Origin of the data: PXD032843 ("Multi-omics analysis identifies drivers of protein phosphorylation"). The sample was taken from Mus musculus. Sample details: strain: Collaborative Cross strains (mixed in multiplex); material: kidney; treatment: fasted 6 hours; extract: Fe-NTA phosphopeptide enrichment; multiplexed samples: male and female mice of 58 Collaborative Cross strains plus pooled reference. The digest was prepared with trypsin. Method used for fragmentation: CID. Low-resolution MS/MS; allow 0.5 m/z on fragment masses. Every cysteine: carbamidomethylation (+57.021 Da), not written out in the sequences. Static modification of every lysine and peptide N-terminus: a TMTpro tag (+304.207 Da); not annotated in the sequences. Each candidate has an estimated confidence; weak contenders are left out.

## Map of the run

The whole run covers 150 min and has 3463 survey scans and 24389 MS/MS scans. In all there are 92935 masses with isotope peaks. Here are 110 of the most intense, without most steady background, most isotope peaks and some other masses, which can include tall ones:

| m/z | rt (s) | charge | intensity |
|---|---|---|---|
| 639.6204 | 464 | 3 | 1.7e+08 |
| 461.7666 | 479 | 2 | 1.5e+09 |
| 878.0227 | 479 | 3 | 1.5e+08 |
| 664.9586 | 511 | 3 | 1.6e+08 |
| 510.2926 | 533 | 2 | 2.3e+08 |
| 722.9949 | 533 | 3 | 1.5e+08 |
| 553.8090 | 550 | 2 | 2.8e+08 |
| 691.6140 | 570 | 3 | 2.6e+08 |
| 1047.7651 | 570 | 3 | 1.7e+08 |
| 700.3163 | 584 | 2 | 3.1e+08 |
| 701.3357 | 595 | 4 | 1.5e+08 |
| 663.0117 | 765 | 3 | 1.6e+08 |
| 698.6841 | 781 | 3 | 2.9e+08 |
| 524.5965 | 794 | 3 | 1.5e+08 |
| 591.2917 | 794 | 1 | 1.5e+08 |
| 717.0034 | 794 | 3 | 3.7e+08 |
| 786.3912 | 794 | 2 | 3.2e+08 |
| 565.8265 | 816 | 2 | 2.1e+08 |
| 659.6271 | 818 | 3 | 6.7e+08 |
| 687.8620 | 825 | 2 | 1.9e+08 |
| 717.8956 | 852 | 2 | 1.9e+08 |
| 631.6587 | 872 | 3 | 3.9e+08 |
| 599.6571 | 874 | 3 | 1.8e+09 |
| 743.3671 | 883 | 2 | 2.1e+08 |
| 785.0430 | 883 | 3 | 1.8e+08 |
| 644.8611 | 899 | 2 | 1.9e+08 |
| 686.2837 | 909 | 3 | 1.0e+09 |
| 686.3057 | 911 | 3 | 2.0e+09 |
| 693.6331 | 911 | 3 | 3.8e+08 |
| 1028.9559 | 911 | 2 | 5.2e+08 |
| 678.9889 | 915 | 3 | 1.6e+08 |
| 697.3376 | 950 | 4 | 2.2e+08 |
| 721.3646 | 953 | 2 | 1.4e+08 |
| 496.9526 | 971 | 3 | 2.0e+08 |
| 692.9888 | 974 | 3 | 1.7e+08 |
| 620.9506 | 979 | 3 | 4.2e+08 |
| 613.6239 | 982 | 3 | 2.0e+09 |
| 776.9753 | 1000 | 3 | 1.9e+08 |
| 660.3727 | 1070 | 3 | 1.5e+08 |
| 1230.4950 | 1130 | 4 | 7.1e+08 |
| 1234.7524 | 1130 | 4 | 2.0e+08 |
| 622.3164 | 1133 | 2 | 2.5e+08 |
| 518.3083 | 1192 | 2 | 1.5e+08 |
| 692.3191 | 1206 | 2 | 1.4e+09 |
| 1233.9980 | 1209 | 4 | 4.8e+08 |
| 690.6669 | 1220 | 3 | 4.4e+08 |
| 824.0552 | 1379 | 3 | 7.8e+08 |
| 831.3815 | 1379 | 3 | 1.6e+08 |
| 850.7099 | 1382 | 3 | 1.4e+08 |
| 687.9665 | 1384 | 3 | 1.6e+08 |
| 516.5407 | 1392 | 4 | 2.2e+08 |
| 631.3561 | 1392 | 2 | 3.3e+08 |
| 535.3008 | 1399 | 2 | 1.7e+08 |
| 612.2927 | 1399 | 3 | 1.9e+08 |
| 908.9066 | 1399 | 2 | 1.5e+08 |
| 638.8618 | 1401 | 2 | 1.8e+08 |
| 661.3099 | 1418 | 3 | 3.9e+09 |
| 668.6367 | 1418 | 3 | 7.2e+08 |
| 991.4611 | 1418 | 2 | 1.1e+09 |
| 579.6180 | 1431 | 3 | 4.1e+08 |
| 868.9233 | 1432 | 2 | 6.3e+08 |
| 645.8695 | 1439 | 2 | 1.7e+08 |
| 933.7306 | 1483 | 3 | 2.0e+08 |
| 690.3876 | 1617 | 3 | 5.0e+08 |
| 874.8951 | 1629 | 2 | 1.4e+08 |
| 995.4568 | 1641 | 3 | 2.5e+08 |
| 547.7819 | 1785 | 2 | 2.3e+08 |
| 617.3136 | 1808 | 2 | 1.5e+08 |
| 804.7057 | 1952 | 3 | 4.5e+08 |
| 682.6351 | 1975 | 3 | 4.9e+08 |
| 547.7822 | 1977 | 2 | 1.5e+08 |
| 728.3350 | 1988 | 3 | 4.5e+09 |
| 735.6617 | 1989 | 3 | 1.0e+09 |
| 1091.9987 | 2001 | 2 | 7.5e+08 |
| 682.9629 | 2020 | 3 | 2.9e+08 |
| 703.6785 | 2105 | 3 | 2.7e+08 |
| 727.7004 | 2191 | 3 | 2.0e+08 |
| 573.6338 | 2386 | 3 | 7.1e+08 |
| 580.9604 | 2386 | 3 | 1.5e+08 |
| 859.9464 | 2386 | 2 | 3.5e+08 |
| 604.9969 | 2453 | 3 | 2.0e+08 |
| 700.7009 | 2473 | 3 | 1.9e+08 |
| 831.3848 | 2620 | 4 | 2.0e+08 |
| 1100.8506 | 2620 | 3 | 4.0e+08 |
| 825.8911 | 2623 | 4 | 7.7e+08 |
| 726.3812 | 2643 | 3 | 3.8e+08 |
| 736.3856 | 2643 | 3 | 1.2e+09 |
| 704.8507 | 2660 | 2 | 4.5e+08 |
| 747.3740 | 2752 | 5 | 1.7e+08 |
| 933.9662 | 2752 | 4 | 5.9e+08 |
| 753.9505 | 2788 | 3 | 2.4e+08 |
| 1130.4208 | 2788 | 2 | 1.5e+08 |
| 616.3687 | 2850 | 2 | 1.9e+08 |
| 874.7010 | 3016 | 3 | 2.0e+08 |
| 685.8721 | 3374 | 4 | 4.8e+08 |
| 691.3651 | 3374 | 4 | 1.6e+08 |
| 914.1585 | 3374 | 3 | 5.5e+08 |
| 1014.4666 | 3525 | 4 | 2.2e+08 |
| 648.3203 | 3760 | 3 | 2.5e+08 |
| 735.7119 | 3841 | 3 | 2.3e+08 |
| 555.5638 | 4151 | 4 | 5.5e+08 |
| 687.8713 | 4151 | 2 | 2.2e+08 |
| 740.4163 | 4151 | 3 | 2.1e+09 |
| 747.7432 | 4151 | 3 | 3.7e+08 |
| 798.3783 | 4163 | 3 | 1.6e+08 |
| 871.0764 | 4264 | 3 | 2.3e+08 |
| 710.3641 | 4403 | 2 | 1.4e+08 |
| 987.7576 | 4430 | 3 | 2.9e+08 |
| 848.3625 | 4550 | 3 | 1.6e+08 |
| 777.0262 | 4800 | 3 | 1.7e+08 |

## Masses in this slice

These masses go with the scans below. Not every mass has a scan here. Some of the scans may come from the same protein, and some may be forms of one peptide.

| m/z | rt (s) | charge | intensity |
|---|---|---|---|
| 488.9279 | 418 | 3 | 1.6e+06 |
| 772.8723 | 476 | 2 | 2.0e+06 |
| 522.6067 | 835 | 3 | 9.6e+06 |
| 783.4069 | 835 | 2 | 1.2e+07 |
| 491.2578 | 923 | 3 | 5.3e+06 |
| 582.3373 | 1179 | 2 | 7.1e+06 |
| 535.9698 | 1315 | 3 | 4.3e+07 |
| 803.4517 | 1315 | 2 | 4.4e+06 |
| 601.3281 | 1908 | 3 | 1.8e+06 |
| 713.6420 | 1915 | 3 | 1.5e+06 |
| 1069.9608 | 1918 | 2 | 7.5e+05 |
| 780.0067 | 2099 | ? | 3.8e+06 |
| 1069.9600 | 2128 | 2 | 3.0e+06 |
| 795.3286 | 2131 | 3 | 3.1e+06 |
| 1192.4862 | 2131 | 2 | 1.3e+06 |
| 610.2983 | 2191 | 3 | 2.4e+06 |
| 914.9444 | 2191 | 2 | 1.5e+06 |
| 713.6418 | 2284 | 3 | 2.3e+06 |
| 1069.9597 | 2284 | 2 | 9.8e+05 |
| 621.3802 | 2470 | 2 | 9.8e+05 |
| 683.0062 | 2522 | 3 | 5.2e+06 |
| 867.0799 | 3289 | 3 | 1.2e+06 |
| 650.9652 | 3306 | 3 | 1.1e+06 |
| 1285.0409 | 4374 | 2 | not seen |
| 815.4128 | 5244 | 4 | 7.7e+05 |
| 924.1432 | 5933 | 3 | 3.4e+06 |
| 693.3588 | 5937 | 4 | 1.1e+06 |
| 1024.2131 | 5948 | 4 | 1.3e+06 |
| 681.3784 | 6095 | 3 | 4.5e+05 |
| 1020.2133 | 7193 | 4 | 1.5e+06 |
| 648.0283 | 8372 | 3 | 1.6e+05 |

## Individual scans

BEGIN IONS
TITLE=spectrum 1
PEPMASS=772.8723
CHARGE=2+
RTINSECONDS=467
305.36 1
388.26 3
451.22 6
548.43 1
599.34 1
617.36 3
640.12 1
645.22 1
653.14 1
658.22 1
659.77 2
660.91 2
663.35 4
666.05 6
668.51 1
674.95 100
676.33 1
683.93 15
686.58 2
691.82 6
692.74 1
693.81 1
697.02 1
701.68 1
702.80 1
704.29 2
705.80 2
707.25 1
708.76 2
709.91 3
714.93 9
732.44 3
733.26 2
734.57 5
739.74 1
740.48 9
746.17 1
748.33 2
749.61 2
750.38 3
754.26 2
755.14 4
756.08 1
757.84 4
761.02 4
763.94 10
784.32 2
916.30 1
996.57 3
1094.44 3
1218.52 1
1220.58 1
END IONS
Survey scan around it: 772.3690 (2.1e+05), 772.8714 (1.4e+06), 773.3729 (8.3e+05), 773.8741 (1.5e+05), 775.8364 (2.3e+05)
Likeliest peptide: RSS[Phospho]S[Phospho]PDK [70%]; RS[Phospho]SS[Phospho]PDK [15%]
Source protein: Coiled-coil domain-containing protein 6 (Ccdc6, D3YZP9)
Matched peaks for the first candidate:
* 451.22 = y1
* 663.35 = y3
* 714.93 = b3
* 1094.44 = b6
* 732.44 = y4-H3PO4
* 617.36 = b3-H3PO4
* 784.32 = b4-H3PO4
* 996.57 = b6-H3PO4
* 763.94 = prec-H2O^2

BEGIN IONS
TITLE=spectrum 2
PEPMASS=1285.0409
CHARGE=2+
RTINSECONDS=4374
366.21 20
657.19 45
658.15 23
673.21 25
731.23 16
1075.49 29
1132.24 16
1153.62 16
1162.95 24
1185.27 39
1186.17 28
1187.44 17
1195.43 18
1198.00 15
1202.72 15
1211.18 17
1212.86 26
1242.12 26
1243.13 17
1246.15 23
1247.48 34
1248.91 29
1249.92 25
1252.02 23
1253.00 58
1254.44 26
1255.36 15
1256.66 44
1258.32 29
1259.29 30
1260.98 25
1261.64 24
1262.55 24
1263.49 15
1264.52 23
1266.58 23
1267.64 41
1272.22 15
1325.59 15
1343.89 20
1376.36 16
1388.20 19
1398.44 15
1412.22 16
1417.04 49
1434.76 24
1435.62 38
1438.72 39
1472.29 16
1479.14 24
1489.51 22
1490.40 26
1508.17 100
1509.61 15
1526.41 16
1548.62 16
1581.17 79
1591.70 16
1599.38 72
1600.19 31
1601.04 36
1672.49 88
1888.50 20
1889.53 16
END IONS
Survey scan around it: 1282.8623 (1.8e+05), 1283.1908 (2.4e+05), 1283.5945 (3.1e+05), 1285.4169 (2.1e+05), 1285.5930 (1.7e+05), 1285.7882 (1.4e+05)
Likeliest peptide: no peptide assigned

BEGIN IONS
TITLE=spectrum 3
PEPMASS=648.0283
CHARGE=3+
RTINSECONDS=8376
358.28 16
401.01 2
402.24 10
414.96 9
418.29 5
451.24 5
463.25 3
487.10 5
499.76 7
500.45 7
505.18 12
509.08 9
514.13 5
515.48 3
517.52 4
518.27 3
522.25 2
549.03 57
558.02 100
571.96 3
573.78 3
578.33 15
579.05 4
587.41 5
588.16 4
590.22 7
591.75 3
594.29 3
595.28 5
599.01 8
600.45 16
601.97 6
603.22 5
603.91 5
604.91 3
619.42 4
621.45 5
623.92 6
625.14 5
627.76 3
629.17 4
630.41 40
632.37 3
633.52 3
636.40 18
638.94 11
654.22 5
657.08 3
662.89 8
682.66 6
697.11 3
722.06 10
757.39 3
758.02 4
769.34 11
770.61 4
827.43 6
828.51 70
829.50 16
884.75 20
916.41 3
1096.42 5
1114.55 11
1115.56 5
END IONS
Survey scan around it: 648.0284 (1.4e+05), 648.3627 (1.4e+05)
Likeliest peptide: ISLPLPTFS[Phospho]SLNLR [55%]; ISLPLPTFSS[Phospho]LNLR [40%]
Source protein: Vimentin (Vim, P20152)
Matched peaks for the first candidate:
* 402.24 = y3
* 769.34 = y6
* 916.41 = y7
* 1114.55 = y9
* 558.02 = y9^2
* 662.89 = y11^2
* 418.29 = b1
* 358.28 = b4^2
* 828.51 = b5
* 414.96 = b5^2
* 884.75 = b13^2
* 549.03 = y9-H2O^2
* 600.45 = b3-H2O
* 578.33 = b8-H2O^2
* 722.06 = b11-H3PO4^2
* 505.18 = b2 or b7-H2O^2
* 509.08 = y8^2 or y9-H3PO4^2
* 829.50 = b5+i
* 1115.56 = y9+i

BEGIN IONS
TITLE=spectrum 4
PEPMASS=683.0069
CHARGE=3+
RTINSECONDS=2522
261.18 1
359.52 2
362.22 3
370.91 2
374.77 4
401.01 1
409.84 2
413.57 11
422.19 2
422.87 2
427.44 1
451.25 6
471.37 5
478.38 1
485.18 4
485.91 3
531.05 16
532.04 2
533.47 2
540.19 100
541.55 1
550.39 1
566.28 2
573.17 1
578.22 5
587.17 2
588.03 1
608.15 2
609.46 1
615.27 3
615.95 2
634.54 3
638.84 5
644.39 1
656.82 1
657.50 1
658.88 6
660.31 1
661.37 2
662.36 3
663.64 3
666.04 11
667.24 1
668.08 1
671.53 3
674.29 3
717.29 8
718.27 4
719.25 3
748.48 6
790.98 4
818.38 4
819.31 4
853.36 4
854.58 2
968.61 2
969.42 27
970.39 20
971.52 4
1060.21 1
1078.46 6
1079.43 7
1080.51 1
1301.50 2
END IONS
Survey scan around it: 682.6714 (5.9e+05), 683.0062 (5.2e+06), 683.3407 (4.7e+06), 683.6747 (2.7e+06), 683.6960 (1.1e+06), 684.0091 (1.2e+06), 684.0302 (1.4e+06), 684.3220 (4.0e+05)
Likeliest peptide: TVSS[Phospho]PIPYTPSPSSSR [65%]; TVS[Phospho]SPIPYTPSPSSSR [15%]
Source protein: Coiled-coil domain-containing protein 6 (Ccdc6, D3YZP9), if the peptide is right
Matched peaks for the first candidate:
* 717.29 = y7
* 818.38 = y8
* 409.84 = y8^2
* 1078.46 = y10
* 540.19 = y10^2
* 969.42 = b6
* 615.27 = b8^2
* 666.04 = b9^2
* 531.05 = y10-H2O^2 or y10-NH3^2
* 718.27 = y7+i
* 970.39 = b6+i

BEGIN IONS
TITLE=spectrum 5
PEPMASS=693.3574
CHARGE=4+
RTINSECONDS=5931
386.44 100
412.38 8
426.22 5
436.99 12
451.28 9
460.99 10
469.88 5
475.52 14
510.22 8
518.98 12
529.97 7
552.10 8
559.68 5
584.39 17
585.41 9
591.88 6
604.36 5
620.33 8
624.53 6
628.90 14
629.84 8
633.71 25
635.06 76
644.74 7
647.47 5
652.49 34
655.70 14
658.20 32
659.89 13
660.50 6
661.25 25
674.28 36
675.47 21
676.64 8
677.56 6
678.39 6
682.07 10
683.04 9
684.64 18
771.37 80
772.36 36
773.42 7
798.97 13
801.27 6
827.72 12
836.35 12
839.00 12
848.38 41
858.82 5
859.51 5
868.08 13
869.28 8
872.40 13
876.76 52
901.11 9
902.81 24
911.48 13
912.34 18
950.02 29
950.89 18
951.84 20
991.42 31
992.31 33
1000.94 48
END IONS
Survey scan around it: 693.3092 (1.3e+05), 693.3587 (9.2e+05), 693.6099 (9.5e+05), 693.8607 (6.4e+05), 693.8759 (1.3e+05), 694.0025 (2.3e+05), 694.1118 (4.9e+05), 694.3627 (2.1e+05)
Likeliest peptide: PIS[Phospho]PGLSYASHTVGFTPPTSLTR [90%]
Source protein: Coiled-coil domain-containing protein 6 (Ccdc6, D3YZP9)
Matched peaks:
* 674.28 = y6
* 771.37 = y7
* 386.44 = y7^2
* 872.40 = y8
* 436.99 = y8^2
* 868.08 = y16^2
* 911.48 = y17^2
* 836.35 = b5
* 848.38 = b13^2
* 876.76 = b14^2
* 950.02 = b15^2
* 1000.94 = b16^2
* 584.39 = b3-H3PO4
* 839.00 = b13-H2O^2
* 827.72 = b14-H3PO4^2
* 901.11 = b15-H3PO4^2
* 951.84 = b16-H3PO4^2
* 772.36 = y7+i

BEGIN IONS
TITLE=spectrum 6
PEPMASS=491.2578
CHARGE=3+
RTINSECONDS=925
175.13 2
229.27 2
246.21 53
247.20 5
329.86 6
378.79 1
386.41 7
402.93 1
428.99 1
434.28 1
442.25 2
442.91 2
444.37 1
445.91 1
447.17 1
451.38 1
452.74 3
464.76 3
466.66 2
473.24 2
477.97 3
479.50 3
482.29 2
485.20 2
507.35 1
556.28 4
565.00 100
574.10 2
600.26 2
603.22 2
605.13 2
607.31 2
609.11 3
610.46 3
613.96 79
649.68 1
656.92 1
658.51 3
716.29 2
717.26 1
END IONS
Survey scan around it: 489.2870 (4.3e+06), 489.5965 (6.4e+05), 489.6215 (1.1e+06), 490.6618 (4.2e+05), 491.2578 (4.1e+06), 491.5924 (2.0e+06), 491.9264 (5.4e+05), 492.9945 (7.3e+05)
Likeliest peptide: RQS[Phospho]LIEDAR [99%]
Source protein: Tyrosine 3-monooxygenase (Th, P24529)
Matched peaks:
* 175.13 = y1
* 246.21 = y2
* 716.29 = y6
* 442.25 = y7^2
* 556.28 = b6^2
* 613.96 = b7^2
* 658.51 = b3-H3PO4
* 329.86 = b3-H3PO4^2
* 386.41 = b4-H3PO4^2
* 565.00 = b7-H3PO4^2
* 717.26 = y6+i

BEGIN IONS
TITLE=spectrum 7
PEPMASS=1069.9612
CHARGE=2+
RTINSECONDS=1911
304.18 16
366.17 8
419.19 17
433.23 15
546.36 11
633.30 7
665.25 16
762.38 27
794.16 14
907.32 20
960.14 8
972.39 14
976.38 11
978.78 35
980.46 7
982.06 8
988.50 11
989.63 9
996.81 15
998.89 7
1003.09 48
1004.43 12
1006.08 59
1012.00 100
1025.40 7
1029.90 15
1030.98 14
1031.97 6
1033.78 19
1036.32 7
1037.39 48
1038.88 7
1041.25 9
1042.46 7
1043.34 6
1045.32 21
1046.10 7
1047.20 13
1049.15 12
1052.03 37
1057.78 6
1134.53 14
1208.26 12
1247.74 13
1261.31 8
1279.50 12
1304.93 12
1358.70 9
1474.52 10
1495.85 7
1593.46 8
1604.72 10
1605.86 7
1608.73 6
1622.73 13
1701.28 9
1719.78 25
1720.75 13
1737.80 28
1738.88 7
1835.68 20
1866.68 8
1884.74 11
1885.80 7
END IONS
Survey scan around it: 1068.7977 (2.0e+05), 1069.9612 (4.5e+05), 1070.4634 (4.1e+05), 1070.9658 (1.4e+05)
Likeliest peptide: QLSESESS[Phospho]LEMDDER [70%]; QLSESES[Phospho]SLEMDDER [20%]; QLSES[Phospho]ESSLEMDDER [5%]
Source protein: Coiled-coil domain-containing protein 6 (Ccdc6, D3YZP9)
Matched peaks for the first candidate:
* 304.18 = y2
* 419.19 = y3
* 665.25 = y5
* 794.16 = y6
* 907.32 = y7
* 1593.46 = y13
* 433.23 = b1
* 546.36 = b2
* 633.30 = b3
* 762.38 = b4
* 1474.52 = b10
* 1835.68 = b13
* 976.38 = y8-H3PO4
* 1279.50 = y11-H3PO4
* 1608.73 = y14-H3PO4
* 1134.53 = b8-H3PO4
* 1247.74 = b9-H3PO4
* 1622.73 = b12-H3PO4
* 1737.80 = b13-H3PO4
* 1866.68 = b14-H3PO4
* 1738.88 = b13-H3PO4+i

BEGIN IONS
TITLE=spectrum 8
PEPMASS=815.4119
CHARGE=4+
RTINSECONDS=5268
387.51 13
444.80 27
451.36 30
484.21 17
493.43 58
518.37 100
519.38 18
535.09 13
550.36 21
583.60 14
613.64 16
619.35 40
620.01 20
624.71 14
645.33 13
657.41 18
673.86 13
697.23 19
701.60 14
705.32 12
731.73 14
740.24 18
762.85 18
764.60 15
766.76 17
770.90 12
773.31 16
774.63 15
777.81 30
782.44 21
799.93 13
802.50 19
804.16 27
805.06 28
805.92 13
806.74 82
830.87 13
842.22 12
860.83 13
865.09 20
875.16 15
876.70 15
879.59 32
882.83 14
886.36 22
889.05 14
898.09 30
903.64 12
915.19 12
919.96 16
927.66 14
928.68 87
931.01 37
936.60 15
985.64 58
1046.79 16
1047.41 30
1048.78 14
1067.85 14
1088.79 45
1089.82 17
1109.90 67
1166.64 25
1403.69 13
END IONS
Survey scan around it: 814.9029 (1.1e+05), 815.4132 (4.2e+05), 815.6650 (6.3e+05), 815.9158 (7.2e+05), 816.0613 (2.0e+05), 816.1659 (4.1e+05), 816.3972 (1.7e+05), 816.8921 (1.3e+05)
Likeliest peptide: NVPPGLDEYNPFSDSRT[Phospho]PPPGSVK [75%]; NVPPGLDEYNPFSDS[Phospho]RTPPPGSVK [20%]
Source protein: Secretory carrier-associated membrane protein 1 (Scamp1, Q8K021)
Matched peaks for the first candidate:
* 451.36 = y1
* 550.36 = y2
* 444.80 = y6^2
* 985.64 = y7
* 493.43 = y7^2
* 1166.64 = y8
* 806.74 = y12^2
* 928.68 = y14^2
* 619.35 = y14^3
* 518.37 = b2
* 1403.69 = b10
* 1047.41 = b16^2
* 936.60 = y15-H3PO4^2
* 1088.79 = b17-H3PO4^2
* 519.38 = b2+i

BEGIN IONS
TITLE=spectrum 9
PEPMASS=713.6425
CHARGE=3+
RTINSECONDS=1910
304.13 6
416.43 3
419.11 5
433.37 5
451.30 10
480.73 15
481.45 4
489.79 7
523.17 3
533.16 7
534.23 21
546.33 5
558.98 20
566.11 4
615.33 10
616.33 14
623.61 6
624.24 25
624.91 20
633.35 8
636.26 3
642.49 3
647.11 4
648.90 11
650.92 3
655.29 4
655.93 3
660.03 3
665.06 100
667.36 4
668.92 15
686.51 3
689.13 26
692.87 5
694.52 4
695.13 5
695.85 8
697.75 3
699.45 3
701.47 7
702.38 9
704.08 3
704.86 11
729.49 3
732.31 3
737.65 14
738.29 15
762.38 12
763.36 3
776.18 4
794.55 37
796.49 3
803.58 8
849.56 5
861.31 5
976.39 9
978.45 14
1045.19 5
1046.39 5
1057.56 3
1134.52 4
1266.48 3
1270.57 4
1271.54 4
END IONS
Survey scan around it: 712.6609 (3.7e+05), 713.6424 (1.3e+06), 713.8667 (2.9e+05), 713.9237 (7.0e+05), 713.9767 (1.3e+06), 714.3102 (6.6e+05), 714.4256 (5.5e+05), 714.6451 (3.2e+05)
Likeliest peptide: QLSESESS[Phospho]LEMDDER [75%]; QLSESES[Phospho]SLEMDDER [20%]
Source protein: Coiled-coil domain-containing protein 6 (Ccdc6, D3YZP9)
Matched peaks for the first candidate:
* 304.13 = y2
* 419.11 = y3
* 534.23 = y4
* 665.06 = y5
* 433.37 = b1
* 546.33 = b2
* 633.35 = b3
* 762.38 = b4
* 849.56 = b5
* 978.45 = b6
* 738.29 = b10^2
* 976.39 = y8-H3PO4
* 704.86 = y12-H3PO4^2
* 615.33 = b3-H2O
* 616.33 = b3-NH3
* 1134.52 = b8-H3PO4
* 624.24 = b9-H3PO4^2
* 794.55 = b11-H2O^2
* 689.13 = y11^2 or b10-H3PO4^2
* 763.36 = b4+i

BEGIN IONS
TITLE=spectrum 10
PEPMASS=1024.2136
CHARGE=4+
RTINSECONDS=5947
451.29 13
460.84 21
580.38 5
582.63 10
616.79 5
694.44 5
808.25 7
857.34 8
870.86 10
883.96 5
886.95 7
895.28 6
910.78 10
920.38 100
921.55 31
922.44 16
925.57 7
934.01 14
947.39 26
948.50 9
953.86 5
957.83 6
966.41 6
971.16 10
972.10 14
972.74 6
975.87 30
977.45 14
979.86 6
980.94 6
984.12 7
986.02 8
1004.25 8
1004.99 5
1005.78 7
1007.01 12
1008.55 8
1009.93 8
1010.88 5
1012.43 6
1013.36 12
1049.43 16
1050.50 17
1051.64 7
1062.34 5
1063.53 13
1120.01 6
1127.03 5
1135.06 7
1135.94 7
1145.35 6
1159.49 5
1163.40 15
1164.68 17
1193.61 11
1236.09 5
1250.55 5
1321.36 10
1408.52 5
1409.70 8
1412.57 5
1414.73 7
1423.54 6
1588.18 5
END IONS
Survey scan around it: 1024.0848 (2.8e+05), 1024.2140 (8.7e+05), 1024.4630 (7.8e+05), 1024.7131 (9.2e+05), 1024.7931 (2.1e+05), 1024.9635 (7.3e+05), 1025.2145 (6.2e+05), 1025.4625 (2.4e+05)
Likeliest peptide: DTVNNVDTSS[Phospho]SDFTMLQEM[Oxidation]EEASLEPENEK [25%]; DTVNNVDTSS[Phospho]SDFTM[Oxidation]LQEMEEASLEPENEK [20%]; DTVNNVDTSSS[Phospho]DFTM[Oxidation]LQEMEEASLEPENEK [15%]; DTVNNVDTS[Phospho]SSDFTM[Oxidation]LQEMEEASLEPENEK [10%]
Source protein: Scaffold attachment factor B1 (Safb, D3YXK2), if the peptide is right
Matched peaks for the first candidate:
* 451.29 = y1
* 580.38 = y2
* 694.44 = y3
* 920.38 = y5
* 460.84 = y5^2
* 1049.43 = y6
* 1164.68 = y17^2
* 947.39 = b6
* 1062.34 = b7
* 1163.40 = b8
* 1250.55 = b9
* 921.55 = y5+i
* 948.50 = b6+i

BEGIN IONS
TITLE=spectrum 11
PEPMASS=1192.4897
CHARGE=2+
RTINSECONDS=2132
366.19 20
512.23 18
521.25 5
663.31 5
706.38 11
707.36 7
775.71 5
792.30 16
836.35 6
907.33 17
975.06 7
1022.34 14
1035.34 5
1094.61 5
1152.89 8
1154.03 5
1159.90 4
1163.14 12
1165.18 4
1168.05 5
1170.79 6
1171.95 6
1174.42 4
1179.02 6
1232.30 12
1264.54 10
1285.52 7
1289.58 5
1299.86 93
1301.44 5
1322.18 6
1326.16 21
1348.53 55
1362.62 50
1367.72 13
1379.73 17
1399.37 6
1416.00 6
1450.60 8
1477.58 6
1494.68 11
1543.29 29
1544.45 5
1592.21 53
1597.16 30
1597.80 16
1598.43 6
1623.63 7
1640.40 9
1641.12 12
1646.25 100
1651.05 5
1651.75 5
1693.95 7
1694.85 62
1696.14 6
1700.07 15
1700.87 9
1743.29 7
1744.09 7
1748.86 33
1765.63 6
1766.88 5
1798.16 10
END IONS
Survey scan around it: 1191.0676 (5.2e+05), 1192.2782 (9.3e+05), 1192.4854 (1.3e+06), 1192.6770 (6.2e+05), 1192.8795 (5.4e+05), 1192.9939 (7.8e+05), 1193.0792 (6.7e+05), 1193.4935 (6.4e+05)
Likeliest peptide: FS[Phospho]GEEGEIEDDESGTENR [90%]
Source protein: Thyroid hormone receptor-associated protein 3 (Thrap3, Q569Z6)
Matched peaks:
* 663.31 = y6
* 792.30 = y7
* 907.33 = y8
* 1022.34 = y9
* 1450.60 = y13
* 1765.63 = y16
* 1362.62 = b9
* 1477.58 = b10
* 521.25 = b2-H3PO4
* 707.36 = b4-H3PO4
* 836.35 = b5-H3PO4
* 1379.73 = b10-H3PO4
* 1494.68 = b11-H3PO4
* 1623.63 = b12-H3PO4
* 1264.54 = b9-H3PO4 or y11

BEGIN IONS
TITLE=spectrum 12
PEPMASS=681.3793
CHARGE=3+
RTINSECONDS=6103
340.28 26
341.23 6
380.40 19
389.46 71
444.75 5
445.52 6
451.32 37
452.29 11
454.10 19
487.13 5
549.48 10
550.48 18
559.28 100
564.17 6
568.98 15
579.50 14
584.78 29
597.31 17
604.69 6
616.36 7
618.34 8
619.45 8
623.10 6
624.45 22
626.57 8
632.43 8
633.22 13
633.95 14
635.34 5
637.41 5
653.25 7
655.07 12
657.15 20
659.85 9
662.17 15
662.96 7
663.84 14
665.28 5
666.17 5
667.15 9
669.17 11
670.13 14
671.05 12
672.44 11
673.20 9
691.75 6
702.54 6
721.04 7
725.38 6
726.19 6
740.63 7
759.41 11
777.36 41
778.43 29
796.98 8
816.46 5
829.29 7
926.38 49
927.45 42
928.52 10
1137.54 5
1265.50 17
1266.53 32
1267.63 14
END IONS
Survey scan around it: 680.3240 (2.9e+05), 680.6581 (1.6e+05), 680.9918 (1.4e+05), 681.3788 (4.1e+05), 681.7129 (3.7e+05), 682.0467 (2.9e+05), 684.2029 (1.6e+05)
Likeliest peptide: LS[Phospho]PPFPLEPTQK [99%]
Source protein: Exophilin-5 (Exph5, Q0VAV2)
Matched peaks:
* 451.32 = y1
* 579.50 = y2
* 777.36 = y4
* 389.46 = y4^2
* 559.28 = y7^2
* 632.43 = y8^2
* 926.38 = b5
* 568.98 = b7^2
* 1265.50 = b8
* 759.41 = y4-H2O
* 487.13 = b2-H3PO4
* 624.45 = b8-H2O^2
* 633.22 = b8^2 or b9-H3PO4^2
* 452.29 = y1+i

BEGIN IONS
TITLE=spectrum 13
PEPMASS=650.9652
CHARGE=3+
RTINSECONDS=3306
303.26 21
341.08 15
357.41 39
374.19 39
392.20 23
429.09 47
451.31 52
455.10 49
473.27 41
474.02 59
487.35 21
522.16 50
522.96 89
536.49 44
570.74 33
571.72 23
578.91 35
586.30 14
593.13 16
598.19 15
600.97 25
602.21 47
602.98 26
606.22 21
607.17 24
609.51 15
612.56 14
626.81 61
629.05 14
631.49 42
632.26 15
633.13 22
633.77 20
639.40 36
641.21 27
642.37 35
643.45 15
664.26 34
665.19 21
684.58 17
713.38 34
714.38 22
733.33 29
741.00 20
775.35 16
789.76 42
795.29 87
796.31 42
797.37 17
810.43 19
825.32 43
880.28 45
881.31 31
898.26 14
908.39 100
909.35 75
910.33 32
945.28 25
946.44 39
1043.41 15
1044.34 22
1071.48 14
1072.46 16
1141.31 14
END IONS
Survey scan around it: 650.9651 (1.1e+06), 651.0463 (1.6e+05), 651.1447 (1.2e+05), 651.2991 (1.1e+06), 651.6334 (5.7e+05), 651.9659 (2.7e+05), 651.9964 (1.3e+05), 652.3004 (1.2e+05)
Likeliest peptide: DEDMLYS[Phospho]PELAQR [99%]
Source protein: WW domain-binding protein 11 (Wbp11, Q923D5)
Matched peaks:
* 303.26 = y2
* 374.19 = y3
* 487.35 = y4
* 713.38 = y6
* 357.41 = y6^2
* 880.28 = y7
* 1043.41 = y8
* 522.16 = y8^2
* 578.91 = y9^2
* 664.26 = b3
* 795.29 = b4
* 908.39 = b5
* 1071.48 = b6
* 536.49 = b6^2
* 789.76 = b10^2
* 825.32 = b11^2
* 570.74 = b7-H3PO4^2
* 392.20 = a1
* 796.31 = b4+i
* 881.31 = y7+i

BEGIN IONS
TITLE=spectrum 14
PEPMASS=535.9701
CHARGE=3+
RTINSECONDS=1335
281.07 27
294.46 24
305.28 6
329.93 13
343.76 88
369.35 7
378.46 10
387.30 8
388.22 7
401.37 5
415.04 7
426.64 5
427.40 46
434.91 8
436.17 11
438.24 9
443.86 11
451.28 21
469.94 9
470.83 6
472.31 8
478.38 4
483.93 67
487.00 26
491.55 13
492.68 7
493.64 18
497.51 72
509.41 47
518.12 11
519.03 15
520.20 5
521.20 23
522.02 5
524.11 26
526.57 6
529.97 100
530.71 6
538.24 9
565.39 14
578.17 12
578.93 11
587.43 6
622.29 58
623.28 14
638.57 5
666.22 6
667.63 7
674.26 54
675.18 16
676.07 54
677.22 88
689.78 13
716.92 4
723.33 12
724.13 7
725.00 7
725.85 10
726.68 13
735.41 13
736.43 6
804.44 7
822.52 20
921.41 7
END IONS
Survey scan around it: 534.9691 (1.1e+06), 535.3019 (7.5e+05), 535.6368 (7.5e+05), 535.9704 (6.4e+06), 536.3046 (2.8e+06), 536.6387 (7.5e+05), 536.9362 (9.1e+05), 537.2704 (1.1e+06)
Likeliest peptide: RGS[Phospho]VSLGNK [98%]
Source protein: Sorbitol dehydrogenase (Sord, Q64442)
Matched peaks:
* 451.28 = y1
* 565.39 = y2
* 622.29 = y3
* 735.41 = y4
* 822.52 = y5
* 921.41 = y6
* 518.12 = b2
* 436.17 = b5^2
* 521.20 = b7^2
* 578.17 = b8^2
* 587.43 = b3-H3PO4
* 294.46 = b3-H3PO4^2
* 387.30 = b5-H3PO4^2
* 427.40 = b5-H2O^2
* 443.86 = b6-H3PO4^2
* 483.93 = b6-H2O^2
* 472.31 = b7-H3PO4^2
* 529.97 = prec-H2O^3
* 623.28 = y3+i
* 736.43 = y4+i

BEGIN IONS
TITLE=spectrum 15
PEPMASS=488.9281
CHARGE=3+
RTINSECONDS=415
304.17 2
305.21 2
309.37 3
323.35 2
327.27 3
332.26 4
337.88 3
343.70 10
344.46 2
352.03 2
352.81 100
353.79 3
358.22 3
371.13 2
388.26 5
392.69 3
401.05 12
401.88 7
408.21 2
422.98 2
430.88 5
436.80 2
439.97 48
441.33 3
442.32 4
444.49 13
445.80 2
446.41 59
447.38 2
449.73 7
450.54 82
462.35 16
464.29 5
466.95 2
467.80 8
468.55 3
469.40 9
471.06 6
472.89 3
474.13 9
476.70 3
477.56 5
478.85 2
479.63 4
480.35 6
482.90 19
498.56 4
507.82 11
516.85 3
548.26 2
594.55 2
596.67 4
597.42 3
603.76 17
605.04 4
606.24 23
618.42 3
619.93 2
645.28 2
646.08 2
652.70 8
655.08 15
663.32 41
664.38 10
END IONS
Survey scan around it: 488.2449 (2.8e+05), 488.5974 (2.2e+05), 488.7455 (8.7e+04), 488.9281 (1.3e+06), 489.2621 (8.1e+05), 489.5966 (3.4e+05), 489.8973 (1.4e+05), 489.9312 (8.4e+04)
Likeliest peptide: RSSS[Phospho]PDK [60%]; RSS[Phospho]SPDK [15%]; RS[Phospho]SSPDK [10%]
Source protein: Coiled-coil domain-containing protein 6 (Ccdc6, D3YZP9)
Matched peaks for the first candidate:
* 663.32 = y3
* 450.54 = b5^2
* 507.82 = b6^2
* 352.81 = b4-H3PO4^2
* 482.90 = prec-H2O^3
* 664.38 = y3+i

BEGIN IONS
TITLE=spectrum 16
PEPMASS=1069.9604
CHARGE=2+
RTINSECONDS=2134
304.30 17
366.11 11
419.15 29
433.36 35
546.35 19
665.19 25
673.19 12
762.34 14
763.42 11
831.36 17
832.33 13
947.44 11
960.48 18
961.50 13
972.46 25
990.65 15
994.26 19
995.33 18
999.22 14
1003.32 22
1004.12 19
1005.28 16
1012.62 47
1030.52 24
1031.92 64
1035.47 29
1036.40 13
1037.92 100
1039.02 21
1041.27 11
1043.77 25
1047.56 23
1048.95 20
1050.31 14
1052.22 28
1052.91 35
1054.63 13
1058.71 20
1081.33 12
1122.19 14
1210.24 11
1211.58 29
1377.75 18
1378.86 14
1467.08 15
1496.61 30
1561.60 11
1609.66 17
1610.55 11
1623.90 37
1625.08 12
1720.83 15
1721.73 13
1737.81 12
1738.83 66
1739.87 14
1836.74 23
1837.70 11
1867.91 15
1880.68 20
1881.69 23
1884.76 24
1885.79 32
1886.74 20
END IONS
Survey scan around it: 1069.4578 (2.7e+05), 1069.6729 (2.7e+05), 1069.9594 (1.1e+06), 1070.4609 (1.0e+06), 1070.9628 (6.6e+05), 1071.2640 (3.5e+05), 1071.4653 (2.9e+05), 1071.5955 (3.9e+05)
Likeliest peptide: QLSES[Phospho]ESSLEMDDER [80%]; QLSESES[Phospho]SLEMDDER [10%]; QLS[Phospho]ESESSLEMDDER [10%]
Source protein: Coiled-coil domain-containing protein 6 (Ccdc6, D3YZP9)
Matched peaks for the first candidate:
* 304.30 = y2
* 419.15 = y3
* 665.19 = y5
* 994.26 = y8
* 1081.33 = y9
* 1210.24 = y10
* 433.36 = b1
* 546.35 = b2
* 762.34 = b4
* 1720.83 = b12
* 831.36 = b5-H3PO4
* 960.48 = b6-H3PO4
* 1041.27 = b6-NH3
* 1047.56 = b7-H3PO4
* 1737.81 = b13-H3PO4
* 1030.52 = a6
* 961.50 = b6-H3PO4+i
* 1721.73 = b12+i

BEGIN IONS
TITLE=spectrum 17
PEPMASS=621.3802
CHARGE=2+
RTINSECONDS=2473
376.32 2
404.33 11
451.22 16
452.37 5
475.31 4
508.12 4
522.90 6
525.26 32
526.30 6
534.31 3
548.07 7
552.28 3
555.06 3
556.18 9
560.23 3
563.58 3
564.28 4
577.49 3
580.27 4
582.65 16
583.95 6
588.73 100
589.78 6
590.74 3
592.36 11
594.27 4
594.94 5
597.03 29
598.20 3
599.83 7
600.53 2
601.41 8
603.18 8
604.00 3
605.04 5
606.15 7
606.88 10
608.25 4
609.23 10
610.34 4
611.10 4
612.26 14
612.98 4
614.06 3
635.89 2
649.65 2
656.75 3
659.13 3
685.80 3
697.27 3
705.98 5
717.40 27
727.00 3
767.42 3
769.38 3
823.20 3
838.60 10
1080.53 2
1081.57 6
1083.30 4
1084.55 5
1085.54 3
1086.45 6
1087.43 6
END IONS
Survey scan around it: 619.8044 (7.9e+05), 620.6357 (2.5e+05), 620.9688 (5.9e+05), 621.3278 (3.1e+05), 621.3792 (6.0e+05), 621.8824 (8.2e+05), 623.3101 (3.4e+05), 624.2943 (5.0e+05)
Likeliest peptide: VAIEPGVPR [95%]
Source protein: Sorbitol dehydrogenase (Sord, Q64442)
Matched peaks:
* 525.26 = y5
* 767.42 = y7
* 838.60 = y8
* 404.33 = b1
* 475.31 = b2
* 588.73 = b3
* 717.40 = b4
* 376.32 = a1
* 612.26 = prec-H2O^2
* 526.30 = y5+i
* 589.78 = b3+i

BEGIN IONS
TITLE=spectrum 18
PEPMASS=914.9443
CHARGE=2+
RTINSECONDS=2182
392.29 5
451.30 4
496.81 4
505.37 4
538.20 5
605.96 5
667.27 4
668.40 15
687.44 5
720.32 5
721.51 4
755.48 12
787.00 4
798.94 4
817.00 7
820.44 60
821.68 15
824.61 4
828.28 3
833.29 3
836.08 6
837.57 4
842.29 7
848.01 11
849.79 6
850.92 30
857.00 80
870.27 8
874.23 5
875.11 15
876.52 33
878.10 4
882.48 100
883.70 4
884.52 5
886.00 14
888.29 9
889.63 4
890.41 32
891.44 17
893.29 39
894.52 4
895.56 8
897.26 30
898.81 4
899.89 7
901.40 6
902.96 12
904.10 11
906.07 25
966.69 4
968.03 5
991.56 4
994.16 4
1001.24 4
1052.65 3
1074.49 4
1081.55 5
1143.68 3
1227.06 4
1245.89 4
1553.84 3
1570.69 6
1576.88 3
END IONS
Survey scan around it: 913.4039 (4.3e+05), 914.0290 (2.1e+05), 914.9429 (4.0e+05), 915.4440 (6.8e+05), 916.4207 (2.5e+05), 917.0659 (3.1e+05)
Likeliest peptide: SLYSSS[Phospho]PGGAYVTR [95%]; SLYSS[Phospho]SPGGAYVTR [5%]
Source protein: Vimentin (Vim, P20152)
Matched peaks for the first candidate:
* 538.20 = y4
* 820.44 = y8
* 1074.49 = y10
* 392.29 = b1
* 505.37 = b2
* 668.40 = b3
* 755.48 = b4
* 842.29 = b5
* 1553.84 = b12
* 889.63 = y9-H3PO4
* 824.61 = b5-H2O
* 991.56 = b6-H2O
* 906.07 = prec-H2O^2

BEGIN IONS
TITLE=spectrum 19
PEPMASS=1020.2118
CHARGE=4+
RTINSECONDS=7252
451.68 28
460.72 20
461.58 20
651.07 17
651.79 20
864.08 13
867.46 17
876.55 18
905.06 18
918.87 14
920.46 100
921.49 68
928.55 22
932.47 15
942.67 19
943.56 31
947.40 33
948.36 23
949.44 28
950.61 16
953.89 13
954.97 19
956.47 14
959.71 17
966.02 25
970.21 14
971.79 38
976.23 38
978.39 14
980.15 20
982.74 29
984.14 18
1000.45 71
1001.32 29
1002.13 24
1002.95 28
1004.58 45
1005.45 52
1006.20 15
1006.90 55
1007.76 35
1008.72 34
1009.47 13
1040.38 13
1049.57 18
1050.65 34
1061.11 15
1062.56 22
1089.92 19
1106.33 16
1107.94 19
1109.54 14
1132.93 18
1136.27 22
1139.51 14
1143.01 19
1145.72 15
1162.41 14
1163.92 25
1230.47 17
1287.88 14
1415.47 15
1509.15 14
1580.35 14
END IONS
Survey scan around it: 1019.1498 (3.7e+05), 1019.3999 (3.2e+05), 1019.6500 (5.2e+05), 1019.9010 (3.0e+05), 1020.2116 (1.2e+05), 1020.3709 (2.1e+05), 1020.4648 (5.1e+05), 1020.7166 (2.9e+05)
Likeliest peptide: DTVNNVDTSS[Phospho]SDFTMLQEMEEASLEPENEK [25%]; DTVNNVDTS[Phospho]SSDFTMLQEMEEASLEPENEK [25%]; DTVNNVDTSSS[Phospho]DFTMLQEMEEASLEPENEK [20%]; DTVNNVDTSSSDFT[Phospho]MLQEMEEASLEPENEK [10%]
Source protein: Scaffold attachment factor B1 (Safb, D3YXK2), if the peptide is right
Matched peaks for the first candidate:
* 920.46 = y5
* 1049.57 = y6
* 1162.41 = y7
* 984.14 = y14^2
* 1040.38 = y15^2
* 1106.33 = y16^2
* 1230.47 = y18^2
* 1287.88 = y19^2
* 1509.15 = y23^2
* 947.40 = b6
* 1062.56 = b7
* 1415.47 = b22^2
* 1136.27 = b18-H3PO4^2
* 1145.72 = y7-NH3 or b8-H2O
* 921.49 = y5+i
* 948.36 = b6+i

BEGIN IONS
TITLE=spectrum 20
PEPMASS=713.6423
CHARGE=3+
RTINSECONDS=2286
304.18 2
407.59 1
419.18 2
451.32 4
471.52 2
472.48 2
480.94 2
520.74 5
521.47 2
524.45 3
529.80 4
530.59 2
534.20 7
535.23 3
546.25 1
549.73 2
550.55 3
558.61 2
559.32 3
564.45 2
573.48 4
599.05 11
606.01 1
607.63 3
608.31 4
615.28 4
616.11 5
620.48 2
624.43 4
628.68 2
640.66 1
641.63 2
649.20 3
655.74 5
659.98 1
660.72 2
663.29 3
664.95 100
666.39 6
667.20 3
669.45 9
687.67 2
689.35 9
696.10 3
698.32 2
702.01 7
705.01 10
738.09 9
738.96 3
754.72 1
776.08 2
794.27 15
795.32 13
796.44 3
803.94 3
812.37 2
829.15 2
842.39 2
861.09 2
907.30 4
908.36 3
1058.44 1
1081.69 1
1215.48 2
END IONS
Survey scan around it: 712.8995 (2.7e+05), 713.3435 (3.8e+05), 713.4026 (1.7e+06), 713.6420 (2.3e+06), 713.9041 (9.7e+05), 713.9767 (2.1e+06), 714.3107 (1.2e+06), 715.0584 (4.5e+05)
Likeliest peptide: QLS[Phospho]ESESSLEMDDER [85%]; QLSES[Phospho]ESSLEMDDER [15%]
Source protein: Coiled-coil domain-containing protein 6 (Ccdc6, D3YZP9)
Matched peaks for the first candidate:
* 304.18 = y2
* 419.18 = y3
* 534.20 = y4
* 794.27 = y6
* 907.30 = y7
* 649.20 = y11^2
* 738.09 = b10^2
* 705.01 = y12-H2O^2
* 615.28 = b3-H3PO4
* 524.45 = b7-H3PO4^2
* 624.43 = b9-H3PO4^2
* 535.23 = y4+i

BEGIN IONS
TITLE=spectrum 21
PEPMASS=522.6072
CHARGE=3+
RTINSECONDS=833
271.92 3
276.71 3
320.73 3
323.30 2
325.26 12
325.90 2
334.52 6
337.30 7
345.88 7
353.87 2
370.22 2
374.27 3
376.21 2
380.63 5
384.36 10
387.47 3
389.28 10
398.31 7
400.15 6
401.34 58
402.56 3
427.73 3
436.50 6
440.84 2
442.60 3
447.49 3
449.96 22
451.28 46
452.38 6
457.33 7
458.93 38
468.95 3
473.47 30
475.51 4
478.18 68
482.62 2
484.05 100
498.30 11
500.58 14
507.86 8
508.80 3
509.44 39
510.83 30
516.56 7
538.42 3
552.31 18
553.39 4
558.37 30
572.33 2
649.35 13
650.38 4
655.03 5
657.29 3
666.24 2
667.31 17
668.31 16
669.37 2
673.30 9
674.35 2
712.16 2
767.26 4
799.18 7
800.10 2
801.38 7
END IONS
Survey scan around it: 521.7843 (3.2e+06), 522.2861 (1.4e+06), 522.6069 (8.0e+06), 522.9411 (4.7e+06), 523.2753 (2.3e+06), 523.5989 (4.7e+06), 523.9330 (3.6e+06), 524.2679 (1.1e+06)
Likeliest peptide: AVS[Phospho]EQDTK [99%]
Source protein: Tyrosine 3-monooxygenase (Th, P24529)
Matched peaks:
* 451.28 = y1
* 552.31 = y2
* 667.31 = y3
* 376.21 = b1
* 507.86 = b6^2
* 558.37 = b7^2
* 649.35 = y3-H2O
* 389.28 = y4-H2O^2
* 673.30 = b4-H3PO4
* 801.38 = b5-H3PO4
* 401.34 = b5-H3PO4^2
* 458.93 = b6-H3PO4^2
* 509.44 = b7-H3PO4^2
* 452.38 = y1+i
* 553.39 = y2+i
* 674.35 = b4-H3PO4+i

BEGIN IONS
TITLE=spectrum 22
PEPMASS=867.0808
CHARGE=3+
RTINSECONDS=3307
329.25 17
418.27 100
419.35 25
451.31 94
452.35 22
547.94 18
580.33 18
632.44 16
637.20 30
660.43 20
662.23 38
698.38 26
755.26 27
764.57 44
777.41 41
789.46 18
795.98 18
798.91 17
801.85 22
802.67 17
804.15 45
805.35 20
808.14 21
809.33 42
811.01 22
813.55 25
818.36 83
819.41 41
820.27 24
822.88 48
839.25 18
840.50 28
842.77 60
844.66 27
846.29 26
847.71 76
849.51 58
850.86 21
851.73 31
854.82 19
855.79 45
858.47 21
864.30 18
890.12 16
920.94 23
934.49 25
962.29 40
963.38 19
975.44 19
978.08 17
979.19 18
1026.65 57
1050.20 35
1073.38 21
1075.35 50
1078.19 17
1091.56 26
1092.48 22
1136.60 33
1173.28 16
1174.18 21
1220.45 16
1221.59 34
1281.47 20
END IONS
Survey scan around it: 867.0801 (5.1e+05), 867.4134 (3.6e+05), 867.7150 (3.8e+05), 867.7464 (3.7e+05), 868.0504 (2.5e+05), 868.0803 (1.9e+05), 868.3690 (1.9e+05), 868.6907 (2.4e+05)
Likeliest peptide: LPM[Oxidation]GSQCSVDLESAS[Phospho]GEK [98%]
Source protein: Tenascin (Tnc, Q80YX1)
Matched peaks:
* 451.31 = y1
* 580.33 = y2
* 637.20 = y3
* 804.15 = y4
* 962.29 = y6
* 660.43 = y9^2
* 418.27 = b1
* 662.23 = b3
* 934.49 = b6
* 698.38 = b10^2
* 755.26 = b11^2
* 1075.35 = b17^2
* 777.41 = y5-H3PO4
* 864.30 = y6-H3PO4
* 1073.38 = y7-H2O
* 1091.56 = y17^2 or y7
* 419.35 = b1+i
* 452.35 = y1+i
* 805.35 = y4+i
* 963.38 = y6+i

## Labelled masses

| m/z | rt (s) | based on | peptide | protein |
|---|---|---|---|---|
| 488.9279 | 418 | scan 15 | RSSS[Phospho]PDK (site uncertain) | Ccdc6 |
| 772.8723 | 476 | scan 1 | RSS[Phospho]S[Phospho]PDK (site uncertain) | Ccdc6 |
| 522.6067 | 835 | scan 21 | AVS[Phospho]EQDTK | Th |
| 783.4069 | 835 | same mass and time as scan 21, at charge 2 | AVS[Phospho]EQDTK | Th |
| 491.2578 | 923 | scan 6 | RQS[Phospho]LIEDAR | Th |
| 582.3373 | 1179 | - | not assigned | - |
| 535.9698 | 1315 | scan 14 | RGS[Phospho]VSLGNK | Sord |
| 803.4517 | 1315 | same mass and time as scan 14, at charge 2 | RGS[Phospho]VSLGNK | Sord |
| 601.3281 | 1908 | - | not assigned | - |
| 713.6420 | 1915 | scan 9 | QLSESESS[Phospho]LEMDDER (site uncertain) | Ccdc6 |
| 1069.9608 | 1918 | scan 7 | QLSESESS[Phospho]LEMDDER (site uncertain) | Ccdc6 |
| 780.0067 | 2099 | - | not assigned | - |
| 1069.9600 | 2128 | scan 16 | QLSES[Phospho]ESSLEMDDER (site uncertain) | Ccdc6 |
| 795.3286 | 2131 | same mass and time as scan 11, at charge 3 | FS[Phospho]GEEGEIEDDESGTENR | Thrap3 |
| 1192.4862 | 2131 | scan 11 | FS[Phospho]GEEGEIEDDESGTENR | Thrap3 |
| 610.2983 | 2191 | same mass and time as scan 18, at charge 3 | SLYSSS[Phospho]PGGAYVTR (site uncertain) | Vim |
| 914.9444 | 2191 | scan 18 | SLYSSS[Phospho]PGGAYVTR (site uncertain) | Vim |
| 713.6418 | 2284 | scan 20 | QLS[Phospho]ESESSLEMDDER (site uncertain) | Ccdc6 |
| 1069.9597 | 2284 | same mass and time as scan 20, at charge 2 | QLS[Phospho]ESESSLEMDDER (site uncertain) | Ccdc6 |
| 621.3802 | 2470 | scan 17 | VAIEPGVPR | Sord |
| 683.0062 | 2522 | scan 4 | TVSS[Phospho]PIPYTPSPSSSR (uncertain) | Ccdc6, if the peptide is right |
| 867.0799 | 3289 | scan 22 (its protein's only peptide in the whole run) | LPM[Oxidation]GSQCSVDLESAS[Phospho]GEK | Tnc (rests on one peptide) |
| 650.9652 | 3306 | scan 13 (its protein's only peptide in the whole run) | DEDMLYS[Phospho]PELAQR | Wbp11 (rests on one peptide) |
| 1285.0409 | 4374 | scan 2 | not assigned | - |
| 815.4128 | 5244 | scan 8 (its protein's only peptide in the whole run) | NVPPGLDEYNPFSDSRT[Phospho]PPPGSVK (site uncertain) | Scamp1 (rests on one peptide) |
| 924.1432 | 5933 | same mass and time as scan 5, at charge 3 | PIS[Phospho]PGLSYASHTVGFTPPTSLTR | Ccdc6 |
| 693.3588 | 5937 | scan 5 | PIS[Phospho]PGLSYASHTVGFTPPTSLTR | Ccdc6 |
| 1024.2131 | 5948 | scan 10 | DTVNNVDTSS[Phospho]SDFTMLQEM[Oxidation]EEASLEPENEK (only a guess) | Safb, if the peptide is right |
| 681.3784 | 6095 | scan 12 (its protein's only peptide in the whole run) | LS[Phospho]PPFPLEPTQK | Exph5 (rests on one peptide) |
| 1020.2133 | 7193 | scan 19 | DTVNNVDTSS[Phospho]SDFTMLQEMEEASLEPENEK (only a guess) | Safb, if the peptide is right |
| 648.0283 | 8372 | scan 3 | ISLPLPTFS[Phospho]SLNLR (site uncertain) | Vim |

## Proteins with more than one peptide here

- Scans 1, 5, 7, 9, 15, 16 and 20: 3 peptides of Coiled-coil domain-containing protein 6 (Ccdc6, D3YZP9). These scans cover residues 314-328, 358-380 and 409-415 of its 469 residues. Scan 4 may belong here too.
- Scans 3 and 18: 2 peptides of Vimentin (Vim, P20152). These scans cover residues 51-64 and 411-424 of its 466 residues.
- Scans 6 and 21: 2 peptides of Tyrosine 3-monooxygenase (Th, P24529). These scans cover residues 17-24 and 38-46 of its 498 residues.
- Scans 14 and 17: 2 peptides of Sorbitol dehydrogenase (Sord, Q64442). These scans cover residues 92-100 and 167-175 of its 357 residues.